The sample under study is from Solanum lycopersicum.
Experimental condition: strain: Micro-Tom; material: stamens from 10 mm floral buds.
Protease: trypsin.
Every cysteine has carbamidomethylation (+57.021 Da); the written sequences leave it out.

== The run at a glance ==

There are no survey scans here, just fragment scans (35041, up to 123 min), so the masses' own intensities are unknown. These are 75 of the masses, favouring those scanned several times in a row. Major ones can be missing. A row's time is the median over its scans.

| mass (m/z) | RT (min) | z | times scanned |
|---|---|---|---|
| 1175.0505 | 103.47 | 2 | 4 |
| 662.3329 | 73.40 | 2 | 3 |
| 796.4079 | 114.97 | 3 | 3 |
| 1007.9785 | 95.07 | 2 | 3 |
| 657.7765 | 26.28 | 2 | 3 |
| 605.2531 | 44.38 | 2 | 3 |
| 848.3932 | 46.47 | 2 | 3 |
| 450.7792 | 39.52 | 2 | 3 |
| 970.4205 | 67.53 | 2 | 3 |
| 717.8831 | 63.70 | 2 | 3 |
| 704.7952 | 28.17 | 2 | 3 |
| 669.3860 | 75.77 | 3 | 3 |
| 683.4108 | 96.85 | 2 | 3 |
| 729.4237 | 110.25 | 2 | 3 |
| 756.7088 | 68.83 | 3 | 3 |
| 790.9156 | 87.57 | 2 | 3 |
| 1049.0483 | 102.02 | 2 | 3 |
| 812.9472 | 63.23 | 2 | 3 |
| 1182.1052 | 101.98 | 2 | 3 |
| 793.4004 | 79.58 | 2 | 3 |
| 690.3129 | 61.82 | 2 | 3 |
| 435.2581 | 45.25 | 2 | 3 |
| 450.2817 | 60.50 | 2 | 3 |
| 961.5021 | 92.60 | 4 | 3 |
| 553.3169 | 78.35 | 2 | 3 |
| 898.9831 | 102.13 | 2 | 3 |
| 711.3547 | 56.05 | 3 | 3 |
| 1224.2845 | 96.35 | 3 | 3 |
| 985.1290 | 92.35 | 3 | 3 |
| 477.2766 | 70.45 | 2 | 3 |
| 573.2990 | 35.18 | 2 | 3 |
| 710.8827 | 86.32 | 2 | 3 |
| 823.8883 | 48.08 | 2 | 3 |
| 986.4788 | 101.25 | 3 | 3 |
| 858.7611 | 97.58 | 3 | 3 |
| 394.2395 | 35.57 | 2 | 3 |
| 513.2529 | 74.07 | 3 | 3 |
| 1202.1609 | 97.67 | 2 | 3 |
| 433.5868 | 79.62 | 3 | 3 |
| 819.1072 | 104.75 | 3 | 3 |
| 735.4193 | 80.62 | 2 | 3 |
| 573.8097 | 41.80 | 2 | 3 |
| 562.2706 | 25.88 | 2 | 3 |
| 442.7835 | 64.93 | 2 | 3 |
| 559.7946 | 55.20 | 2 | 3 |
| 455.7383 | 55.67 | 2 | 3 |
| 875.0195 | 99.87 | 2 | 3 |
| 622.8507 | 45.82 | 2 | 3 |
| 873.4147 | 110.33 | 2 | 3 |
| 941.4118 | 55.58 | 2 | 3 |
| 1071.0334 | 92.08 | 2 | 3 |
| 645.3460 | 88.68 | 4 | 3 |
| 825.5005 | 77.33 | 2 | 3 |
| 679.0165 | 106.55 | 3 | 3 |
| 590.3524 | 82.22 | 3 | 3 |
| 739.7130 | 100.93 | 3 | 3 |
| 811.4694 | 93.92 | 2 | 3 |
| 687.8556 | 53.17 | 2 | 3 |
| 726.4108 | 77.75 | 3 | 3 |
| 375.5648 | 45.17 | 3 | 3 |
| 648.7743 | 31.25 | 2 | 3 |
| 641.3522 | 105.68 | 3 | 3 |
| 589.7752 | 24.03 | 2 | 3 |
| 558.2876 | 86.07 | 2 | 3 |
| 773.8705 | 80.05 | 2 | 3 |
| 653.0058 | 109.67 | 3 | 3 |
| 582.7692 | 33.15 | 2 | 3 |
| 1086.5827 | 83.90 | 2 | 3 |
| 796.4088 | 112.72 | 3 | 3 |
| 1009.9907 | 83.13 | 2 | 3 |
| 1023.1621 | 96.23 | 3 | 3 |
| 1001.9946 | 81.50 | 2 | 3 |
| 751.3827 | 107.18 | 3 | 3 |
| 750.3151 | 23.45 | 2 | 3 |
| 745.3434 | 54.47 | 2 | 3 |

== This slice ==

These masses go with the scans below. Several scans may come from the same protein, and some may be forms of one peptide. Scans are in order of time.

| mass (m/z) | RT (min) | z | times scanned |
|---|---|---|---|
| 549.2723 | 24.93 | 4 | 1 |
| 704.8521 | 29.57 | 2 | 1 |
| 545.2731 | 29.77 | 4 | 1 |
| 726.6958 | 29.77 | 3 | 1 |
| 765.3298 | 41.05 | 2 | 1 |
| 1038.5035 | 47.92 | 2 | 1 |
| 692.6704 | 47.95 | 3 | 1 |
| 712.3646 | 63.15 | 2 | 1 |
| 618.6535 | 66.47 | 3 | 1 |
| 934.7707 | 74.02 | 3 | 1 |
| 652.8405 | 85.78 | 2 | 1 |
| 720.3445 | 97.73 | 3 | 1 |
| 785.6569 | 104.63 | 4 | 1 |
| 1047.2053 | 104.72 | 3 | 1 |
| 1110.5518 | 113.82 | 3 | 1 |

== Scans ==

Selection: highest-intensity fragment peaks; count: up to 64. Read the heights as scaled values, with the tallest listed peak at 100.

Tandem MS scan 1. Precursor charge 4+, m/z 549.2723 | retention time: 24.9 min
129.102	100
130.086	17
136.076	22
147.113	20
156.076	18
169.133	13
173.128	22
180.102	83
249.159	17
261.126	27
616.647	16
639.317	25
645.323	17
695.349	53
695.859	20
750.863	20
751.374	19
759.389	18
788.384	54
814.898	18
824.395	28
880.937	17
What each peak is:
y1-H2O+ 129.102
y7+ 788.384
y12++ 695.349
b2+ 261.126
y1+ 147.113
y13-NH3++ 750.863
y13++ 759.389
y14-H2O++ 814.898
y17+++ 645.323
y1-NH3+ 130.086
Top candidate: IM[Oxidation]SSIEQKEESKGNEQNVK
Posterior probability: 90%
Protein: 14-3-3 protein 12 (TFT12, K4BXW5)

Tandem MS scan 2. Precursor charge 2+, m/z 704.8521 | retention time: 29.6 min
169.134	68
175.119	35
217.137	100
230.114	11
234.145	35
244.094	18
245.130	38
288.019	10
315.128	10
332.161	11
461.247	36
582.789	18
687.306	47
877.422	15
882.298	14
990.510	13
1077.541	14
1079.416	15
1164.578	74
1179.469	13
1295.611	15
What each peak is:
a2+ 217.137
y10+ 1164.578
b2+ 245.130
y2+ 234.145
y10++ 582.789
y7+ 877.422
y11+ 1295.611
y9+ 1077.541
y8+ 990.510
b3+ 332.161
Top candidate: IMSSIEQKEESK
Posterior probability: 99%
Protein: 14-3-3 protein 12 (TFT12, K4BXW5)

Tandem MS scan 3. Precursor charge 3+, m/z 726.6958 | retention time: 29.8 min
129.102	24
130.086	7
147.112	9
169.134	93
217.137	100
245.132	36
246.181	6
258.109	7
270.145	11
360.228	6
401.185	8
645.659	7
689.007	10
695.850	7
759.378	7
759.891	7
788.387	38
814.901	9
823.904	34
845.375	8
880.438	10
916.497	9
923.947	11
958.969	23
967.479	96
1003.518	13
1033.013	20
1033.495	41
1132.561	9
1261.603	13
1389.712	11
Relative to scan 1, the neutral mass is about 15.99 Da lighter. Recurring here: scan 1's y1+, y7+ and y13++. Shifted by that mass: scan 1's b2+ to 245.132.
What each peak is:
a2+ 217.137
y17++ 967.479
y7+ 788.387
b2+ 245.132
y14++ 823.904
y1-H2O+ 129.102
y17-NH3++ 958.969
y18++ 1033.013
y9+ 1003.518
y11+ 1261.603
y16++ 923.947
y12+ 1389.712
y15++ 880.438
y1+ 147.112
y14-H2O++ 814.901
y8+ 916.497
y10+ 1132.561
b4-H2O+ 401.185
b12++ 695.850
y13++ 759.378
y1-NH3+ 130.086
internal EQ 258.109
y3+ 360.228
y2+ 246.181
Top candidate: IMSSIEQKEESKGNEQNVK
Posterior probability: 99%
Protein: 14-3-3 protein 12 (TFT12, K4BXW5)

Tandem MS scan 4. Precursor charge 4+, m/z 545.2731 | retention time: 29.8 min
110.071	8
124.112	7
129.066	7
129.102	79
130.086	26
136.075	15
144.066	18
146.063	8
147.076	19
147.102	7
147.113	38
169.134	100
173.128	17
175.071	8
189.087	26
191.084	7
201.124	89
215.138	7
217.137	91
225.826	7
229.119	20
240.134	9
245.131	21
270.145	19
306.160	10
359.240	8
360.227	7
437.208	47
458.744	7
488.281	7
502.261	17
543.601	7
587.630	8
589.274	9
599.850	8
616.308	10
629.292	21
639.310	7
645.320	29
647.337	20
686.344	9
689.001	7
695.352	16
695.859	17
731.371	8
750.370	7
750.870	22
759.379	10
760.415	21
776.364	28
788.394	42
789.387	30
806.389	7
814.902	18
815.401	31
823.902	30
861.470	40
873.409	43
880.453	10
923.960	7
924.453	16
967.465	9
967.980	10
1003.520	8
The same neutral mass as scan 3, in a different charge state and at about the same time. The peaks in common include scan 3's y3+, y7+, y9+, y13++, y14++, y15++, y16++ and y17++.
What each peak is:
a2+ 217.137
internal SI 201.124
y1-H2O+ 129.102
y7+ 788.394
y1+ 147.113
y14-NH3++ 815.401
y14++ 823.902
b7+ 789.387
y17+++ 645.320
y1-NH3+ 130.086
y13-NH3++ 750.870
b2+ 245.131
internal SS-CO 147.076
y14-H2O++ 814.902
y9++ 502.261
internal SI-CO 173.128
b12++ 695.859
y12++ 695.352
y16++ iso1 924.453
y16+++ 616.308
y13++ 759.379
y15++ 880.453
y12-H2O++ 686.344
y17++ 967.465
y6+ 731.371
internal SS 175.071
y9+ 1003.520
y16++ 923.960
y18+++ 689.001
y4+ 488.281
y8++ 458.744
y13-H2O++ 750.370
y3+ 360.227
Top candidate: IMSSIEQKEESKGNEQNVK
Posterior probability: 99%
Protein: 14-3-3 protein 12 (TFT12, K4BXW5)

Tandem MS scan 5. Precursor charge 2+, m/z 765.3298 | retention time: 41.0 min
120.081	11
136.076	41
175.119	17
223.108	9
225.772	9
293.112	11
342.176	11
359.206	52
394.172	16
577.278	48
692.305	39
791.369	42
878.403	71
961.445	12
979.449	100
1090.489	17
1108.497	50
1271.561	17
What each peak is: nothing assigned
Top candidate: unassigned

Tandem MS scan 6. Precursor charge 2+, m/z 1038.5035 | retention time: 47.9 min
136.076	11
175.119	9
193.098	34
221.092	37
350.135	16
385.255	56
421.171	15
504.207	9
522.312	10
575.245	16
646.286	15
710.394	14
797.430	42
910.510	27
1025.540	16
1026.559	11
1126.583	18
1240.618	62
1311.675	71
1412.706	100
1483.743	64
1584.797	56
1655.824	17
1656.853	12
What each peak is:
y13+ 1412.706
y12+ 1311.675
y14+ 1483.743
y11+ 1240.618
y3+ 385.255
y15+ 1584.797
y7+ 797.430
b2+ 221.092
a2+ 193.098
y8+ 910.510
y10+ 1126.583
y16+ 1655.824
b3+ 350.135
y9+ 1025.540
b6-H2O+ 575.245
b7-H2O+ 646.286
b4+ 421.171
y6+ 710.394
imm Y 136.076
y4+ 522.312
y1+ 175.119
Top candidate: GYEAATATANTDLSSTHPIR
Posterior probability: 99%
Protein: 14-3-3 protein 12 (TFT12, K4BXW5)

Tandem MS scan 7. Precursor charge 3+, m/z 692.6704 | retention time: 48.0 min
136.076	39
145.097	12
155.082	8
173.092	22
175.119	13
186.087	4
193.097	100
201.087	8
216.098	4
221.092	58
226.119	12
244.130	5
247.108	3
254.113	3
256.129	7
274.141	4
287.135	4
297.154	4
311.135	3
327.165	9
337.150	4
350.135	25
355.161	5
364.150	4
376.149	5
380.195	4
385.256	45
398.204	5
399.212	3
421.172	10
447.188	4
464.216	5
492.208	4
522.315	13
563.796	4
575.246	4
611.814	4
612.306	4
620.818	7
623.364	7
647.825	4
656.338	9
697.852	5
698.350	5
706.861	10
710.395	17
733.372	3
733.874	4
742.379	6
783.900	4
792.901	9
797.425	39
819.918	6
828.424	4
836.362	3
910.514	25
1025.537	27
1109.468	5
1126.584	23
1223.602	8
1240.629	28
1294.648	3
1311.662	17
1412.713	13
Same neutral mass as scan 6, in a different charge state and at about the same time. Shared peaks include that scan's y6+, y7+, y8+, y9+, y10+, y11+, y12+ and y13+.
What each peak is:
a2+ 193.097
b2+ 221.092
y3+ 385.256
imm Y 136.076
y7+ 797.425
y11+ 1240.629
y9+ 1025.537
b3+ 350.135
y8+ 910.514
y10+ 1126.584
internal AT 173.092
y6+ 710.395
y12+ 1311.662
y4+ 522.315
y1+ 175.119
y13+ 1412.713
internal AAT-H2O 226.119
internal AT-CO 145.097
y13++ 706.861
b4+ 421.172
y15++ 792.901
y12++ 656.338
internal AT-H2O 155.082
internal EA 201.087
y11-NH3+ 1223.602
y11++ 620.818
internal TAT-H2O 256.129
y5+ 623.364
y14++ 742.379
y13-NH3++ 698.350
a5+ 464.216
internal AAT 244.130
y13-H2O++ 697.852
internal YEA 364.150
y10++ 563.796
internal TAN 287.135
internal NT 216.098
y12-NH3++ 647.825
y16++ 828.424
y11-NH3++ 612.306
b6-H2O+ 575.246
b5+ 492.208
y11-H2O++ 611.814
internal AN 186.087
y15-H2O++ 783.900
internal TAT 274.141
y14-H2O++ iso1 733.874
y14-H2O++ 733.372
y7++ 399.212
y12-NH3+ 1294.648
Top candidate: GYEAATATANTDLSSTHPIR
Posterior probability: 99%
Protein: 14-3-3 protein 12 (TFT12, K4BXW5)

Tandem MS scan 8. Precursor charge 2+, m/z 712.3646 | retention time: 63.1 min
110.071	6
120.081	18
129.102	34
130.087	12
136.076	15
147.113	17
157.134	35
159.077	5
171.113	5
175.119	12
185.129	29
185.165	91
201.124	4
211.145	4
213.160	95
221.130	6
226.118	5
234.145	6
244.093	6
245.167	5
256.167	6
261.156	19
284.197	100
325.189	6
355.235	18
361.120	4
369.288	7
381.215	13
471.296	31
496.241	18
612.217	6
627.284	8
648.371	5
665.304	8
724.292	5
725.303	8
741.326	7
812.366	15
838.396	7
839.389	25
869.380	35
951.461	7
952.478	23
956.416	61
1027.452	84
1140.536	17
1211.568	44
What each peak is:
b3+ 284.197
b2+ 213.160
a2+ 185.165
y8+ 1027.452
y10+ 1211.568
internal IA-CO 157.134
internal IA 185.129
imm F 120.081
y9+ 1140.536
y1+ 175.119
internal EN 244.093
Top candidate: VIALDFSENM[Oxidation]LR
Posterior probability: 55%
Protein: Methyltransferase type 11 domain-containing protein (LOC101254605, A0A3Q7H6X5), if the peptide is right

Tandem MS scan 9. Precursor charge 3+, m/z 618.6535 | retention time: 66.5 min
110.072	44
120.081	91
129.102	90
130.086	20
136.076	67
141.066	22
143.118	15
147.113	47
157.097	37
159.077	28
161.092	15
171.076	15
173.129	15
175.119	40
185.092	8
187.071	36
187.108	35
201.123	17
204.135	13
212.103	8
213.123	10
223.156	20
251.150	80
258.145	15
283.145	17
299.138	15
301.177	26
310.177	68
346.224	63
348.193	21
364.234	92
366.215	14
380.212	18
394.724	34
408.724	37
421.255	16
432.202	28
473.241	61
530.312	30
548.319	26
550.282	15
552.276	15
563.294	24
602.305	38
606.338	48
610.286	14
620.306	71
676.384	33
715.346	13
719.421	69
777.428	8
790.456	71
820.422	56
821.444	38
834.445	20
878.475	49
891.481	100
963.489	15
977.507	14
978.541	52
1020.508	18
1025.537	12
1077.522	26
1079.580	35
What each peak is:
b3+ 364.234
imm F 120.081
y1-H2O+ 129.102
b2+ 251.150
y4+ 620.306
y2+ 310.177
imm Y 136.076
b3-H2O+ 346.224
y3+ 473.241
y6+ 820.422
y1+ 147.113
imm H 110.072
b9-H2O++ 408.724
internal PS-CO 157.097
internal GE 187.071
b7+ 676.384
b5-H2O+ 530.312
internal SA 159.077
y9+ 1077.522
b5+ 548.319
b6-H2O++ 301.177
internal SA-H2O 141.066
internal TVF 348.193
a2+ 223.156
y1-NH3+ 130.086
b9+ 834.445
y8+ 1020.508
b8-H2O++ 380.212
internal TV 201.123
internal TV-CO 173.129
b10+ 963.489
b8+ 777.428
internal PS 185.092
Top candidate: HLIPSAGTGEATVFYYK
Posterior probability: 99%
Protein: 14-3-3 protein 12 (TFT12, K4BXW5)

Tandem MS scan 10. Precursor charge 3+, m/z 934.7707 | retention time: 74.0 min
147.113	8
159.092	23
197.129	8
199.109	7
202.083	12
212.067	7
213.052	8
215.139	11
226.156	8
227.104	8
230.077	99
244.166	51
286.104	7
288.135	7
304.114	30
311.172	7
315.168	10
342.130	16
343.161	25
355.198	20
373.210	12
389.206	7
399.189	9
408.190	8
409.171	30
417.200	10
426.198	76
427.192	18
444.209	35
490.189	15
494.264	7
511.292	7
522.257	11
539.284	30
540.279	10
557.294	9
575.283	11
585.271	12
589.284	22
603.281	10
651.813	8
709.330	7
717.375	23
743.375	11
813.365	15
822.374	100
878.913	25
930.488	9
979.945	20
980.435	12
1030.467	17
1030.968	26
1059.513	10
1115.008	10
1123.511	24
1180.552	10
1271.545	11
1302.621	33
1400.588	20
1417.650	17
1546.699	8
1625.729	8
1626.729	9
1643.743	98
What each peak is:
y15++ 822.374
b2+ 230.077
y15+ 1643.743
b4-H2O+ 426.198
y2+ 244.166
b4+ 444.209
y12+ 1302.621
b5-H2O+ 539.284
internal TSD 304.114
y19++ iso1 1030.968
b3+ 343.161
y16++ 878.913
y20++ 1123.511
y6+ 717.375
imm W 159.092
y5+ 589.284
y18++ 979.945
y3-H2O+ 355.198
y13+ 1417.650
y19++ 1030.467
internal PED 342.130
y15-H2O++ 813.365
a2+ 202.083
y3+ 373.210
b6+ 743.375
internal LT 215.139
y20-NH3++ 1115.008
a3+ 315.168
internal TSDL 417.200
y8+ 930.488
y15-NH3+ 1626.729
b5+ 557.294
b2-NH3+ 213.052
y14+ 1546.699
internal PE 227.104
internal LT-H2O 197.129
y12++ 651.813
y1+ 147.113
y15-H2O+ 1625.729
y2-H2O+ 226.156
y13++ 709.330
internal WT 288.135
internal PE-CO 199.109
b2-H2O+ 212.067
internal TSD-H2O 286.104
Top candidate: DNLTLWTSDLPEDGGEENVKTDEPK
Posterior probability: 99%
Protein: 14-3-3 protein 12 (TFT12, K4BXW5)

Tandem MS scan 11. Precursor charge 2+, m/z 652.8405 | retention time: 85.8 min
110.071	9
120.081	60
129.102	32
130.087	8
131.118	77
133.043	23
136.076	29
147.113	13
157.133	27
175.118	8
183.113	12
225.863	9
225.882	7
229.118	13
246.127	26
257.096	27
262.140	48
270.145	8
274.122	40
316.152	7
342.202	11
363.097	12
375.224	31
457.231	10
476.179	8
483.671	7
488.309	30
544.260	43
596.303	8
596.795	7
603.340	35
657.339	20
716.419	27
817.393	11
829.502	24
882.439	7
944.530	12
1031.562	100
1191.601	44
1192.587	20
What each peak is:
y9+ 1031.562
y2+ 262.140
y10+ 1191.601
b2+ 274.122
y5+ 603.340
y1-H2O+ 129.102
y3+ 375.224
y4+ 488.309
y6+ 716.419
a2+ 246.127
y7+ 829.502
imm C(cam) 133.043
y1+ 147.113
internal DI 229.118
internal CSD 363.097
y8+ 944.530
internal DIL 342.202
internal DILD 457.231
b4+ 476.179
y1-NH3+ 130.087
y10++ 596.303
internal SDI 316.152
Top candidate: ICSDILDIIDK
Posterior probability: 99%
Protein: 14-3-3 protein 12 (TFT12, K4BXW5)

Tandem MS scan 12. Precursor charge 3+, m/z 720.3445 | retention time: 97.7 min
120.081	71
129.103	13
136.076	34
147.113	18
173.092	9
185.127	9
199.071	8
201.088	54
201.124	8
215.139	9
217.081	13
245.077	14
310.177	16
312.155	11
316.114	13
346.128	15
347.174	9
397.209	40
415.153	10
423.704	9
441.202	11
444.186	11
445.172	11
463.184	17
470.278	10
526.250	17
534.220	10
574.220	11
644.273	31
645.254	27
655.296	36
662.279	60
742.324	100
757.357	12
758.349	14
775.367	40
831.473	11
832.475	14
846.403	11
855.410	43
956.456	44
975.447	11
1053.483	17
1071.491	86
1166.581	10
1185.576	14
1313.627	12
What each peak is:
y6+ 742.324
y9+ 1071.491
imm F 120.081
b6+ 662.279
internal EA 201.088
y8+ 956.456
y7+ 855.410
y3+ 397.209
b7+ 775.367
y5+ 655.296
imm Y 136.076
b6-H2O+ 644.273
b6-NH3+ 645.254
y1+ 147.113
internal AFDE 463.184
y9-H2O+ 1053.483
y4+ 526.250
y2+ 310.177
internal SEE 346.128
internal DE 245.077
b7-NH3+ 758.349
internal DT 217.081
internal DEA 316.114
y1-H2O+ 129.103
y11+ 1313.627
b7-H2O+ 757.357
b5-NH3+ 574.220
b4-NH3+ 445.172
b9+ 975.447
b4-H2O+ 444.186
b8+ 846.403
internal EA-CO 173.092
internal TL 215.139
internal AI 185.127
b3+ 347.174
internal LS 201.124
internal DT-H2O 199.071
Top candidate: QAFDEAIAELDTLSEESYK
Posterior probability: 90%
Protein: 14-3-3 protein 12 (TFT12, K4BXW5)

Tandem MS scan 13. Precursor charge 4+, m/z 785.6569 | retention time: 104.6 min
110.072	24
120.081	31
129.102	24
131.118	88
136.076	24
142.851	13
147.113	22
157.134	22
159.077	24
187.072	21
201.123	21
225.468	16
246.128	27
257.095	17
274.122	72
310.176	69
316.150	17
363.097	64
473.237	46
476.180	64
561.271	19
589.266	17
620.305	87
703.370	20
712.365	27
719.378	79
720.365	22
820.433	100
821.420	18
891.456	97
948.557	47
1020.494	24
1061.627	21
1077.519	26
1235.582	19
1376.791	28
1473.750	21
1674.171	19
Compared with scan 9, the neutral mass is about 1285.66 Da heavier. The peaks in common include that scan's y1+, y2+, y3+, y4+, y6+, y8+ and y9+.
What each peak is:
y6+ 820.433
y7+ 891.456
y4+ 620.305
y5+ 719.378
b2+ 274.122
y2+ 310.176
b4+ 476.180
internal CSD 363.097
y3+ 473.237
imm F 120.081
a2+ 246.128
b12++ 712.365
y9+ 1077.519
y8+ 1020.494
imm H 110.072
y1-H2O+ 129.102
imm Y 136.076
internal SA 159.077
y1+ 147.113
internal TV 201.123
internal GE 187.072
b12-H2O++ 703.370
a5+ 561.271
y11+ 1235.582
internal SDI 316.150
b5+ 589.266
Top candidate: ICSDILDIIDKHLIPSAGTGEATVFYYK
Posterior probability: 99%
Protein: 14-3-3 protein 12 (TFT12, K4BXW5)

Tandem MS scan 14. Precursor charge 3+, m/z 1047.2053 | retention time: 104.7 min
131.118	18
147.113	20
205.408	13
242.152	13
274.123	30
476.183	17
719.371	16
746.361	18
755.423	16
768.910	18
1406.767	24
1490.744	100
Same neutral mass as scan 13, in a different charge state and at about the same time. The peaks in common include that scan's b2+, b4+, y1+ and y5+.
What each peak is:
b2+ 274.123
y1+ 147.113
b13++ 768.910
b4+ 476.183
y5+ 719.371
Top candidate: ICSDILDIIDKHLIPSAGTGEATVFYYK
Posterior probability: 60%
Protein: 14-3-3 protein 12 (TFT12, K4BXW5), if the peptide is right

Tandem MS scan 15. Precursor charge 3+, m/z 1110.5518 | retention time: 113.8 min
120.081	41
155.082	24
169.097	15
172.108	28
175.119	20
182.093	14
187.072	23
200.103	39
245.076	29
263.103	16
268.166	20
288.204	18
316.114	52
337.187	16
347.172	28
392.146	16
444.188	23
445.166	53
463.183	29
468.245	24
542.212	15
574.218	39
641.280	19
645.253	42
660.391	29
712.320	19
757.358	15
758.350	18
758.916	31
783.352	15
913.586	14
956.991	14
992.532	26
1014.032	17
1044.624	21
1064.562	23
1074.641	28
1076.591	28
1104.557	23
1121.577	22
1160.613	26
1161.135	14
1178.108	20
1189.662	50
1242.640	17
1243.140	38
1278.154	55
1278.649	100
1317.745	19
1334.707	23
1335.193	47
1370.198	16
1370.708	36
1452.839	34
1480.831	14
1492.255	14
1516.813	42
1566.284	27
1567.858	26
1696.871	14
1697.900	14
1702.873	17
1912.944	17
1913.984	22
Relative to scan 12, the neutral mass is about 1170.62 Da heavier. Recurring here: that scan's b3+. Shifted by that mass: scan 12's y1+ to 1317.745 (y11+ here), y2+ to 1480.831 (y12+ here), y3+ to 1567.858 (y13+ here), y4+ to 1696.871 (y14+ here), y6+ to 1912.944 (y16+ here).
What each peak is:
y22++ iso1 1278.649
y22++ 1278.154
b4-NH3+ 445.166
internal DEA 316.114
y10+ 1189.662
b6-NH3+ 645.253
imm F 120.081
b5-NH3+ 574.218
b2+ 200.103
y21++ iso1 1243.140
y24++ iso1 1370.708
internal DE 245.076
y5+ 660.391
internal AFDE 463.183
y9+ 1074.641
a2+ 172.108
b3+ 347.172
y13+ 1567.858
precursor-H2O+++ 1104.557
y23++ 1334.707
b4-H2O+ 444.188
y19++ 1121.577
y1+ 175.119
y20++ 1178.108
y11+ 1317.745
y2+ 288.204
b7-NH3+ 758.350
y16+ 1912.944
y21++ 1242.640
internal FD 263.103
y24++ 1370.198
internal FDE 392.146
b7-H2O+ 757.358
y26++ 1492.255
y12+ 1480.831
b2-H2O+ 182.093
y16++ 956.991
y14+ 1696.871
Top candidate: QAFDEAIAELDTLSEESYKDSTLIMQLLR
Posterior probability: 99%
Protein: 14-3-3 protein 12 (TFT12, K4BXW5)

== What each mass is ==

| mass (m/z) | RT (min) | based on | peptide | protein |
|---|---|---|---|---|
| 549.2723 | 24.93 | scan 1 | IM[Oxidation]SSIEQKEESKGNEQNVK | TFT12 |
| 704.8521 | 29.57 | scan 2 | IMSSIEQKEESK | TFT12 |
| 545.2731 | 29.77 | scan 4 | IMSSIEQKEESKGNEQNVK | TFT12 |
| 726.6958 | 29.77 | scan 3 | IMSSIEQKEESKGNEQNVK | TFT12 |
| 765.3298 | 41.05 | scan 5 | unknown | - |
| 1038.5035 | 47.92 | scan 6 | GYEAATATANTDLSSTHPIR | TFT12 |
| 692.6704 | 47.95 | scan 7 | GYEAATATANTDLSSTHPIR | TFT12 |
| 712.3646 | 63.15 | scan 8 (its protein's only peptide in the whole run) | VIALDFSENM[Oxidation]LR (uncertain) | Methyltransferase type 11 domain-containing protein (A0A3Q7H6X5), if the peptide is right (rests on one peptide) |
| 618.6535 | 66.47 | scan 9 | HLIPSAGTGEATVFYYK | TFT12 |
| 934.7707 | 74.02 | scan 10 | DNLTLWTSDLPEDGGEENVKTDEPK | TFT12 |
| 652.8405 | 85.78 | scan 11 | ICSDILDIIDK | TFT12 |
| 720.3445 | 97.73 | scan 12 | QAFDEAIAELDTLSEESYK | TFT12 |
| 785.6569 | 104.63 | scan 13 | ICSDILDIIDKHLIPSAGTGEATVFYYK | TFT12 |
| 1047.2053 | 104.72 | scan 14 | ICSDILDIIDKHLIPSAGTGEATVFYYK (uncertain) | TFT12, if the peptide is right |
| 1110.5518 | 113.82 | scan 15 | QAFDEAIAELDTLSEESYKDSTLIMQLLR | TFT12 |

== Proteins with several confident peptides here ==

- Scans 1, 2, 3, 4, 6, 7, 9, 10, 11, 12, 13 and 15: 9 peptides of 14-3-3 protein 12 (TFT12, K4BXW5). These scans cover residues 65-83, 99-126, 154-173 and 200-253 of its 285 residues. Scan 14 may belong here too.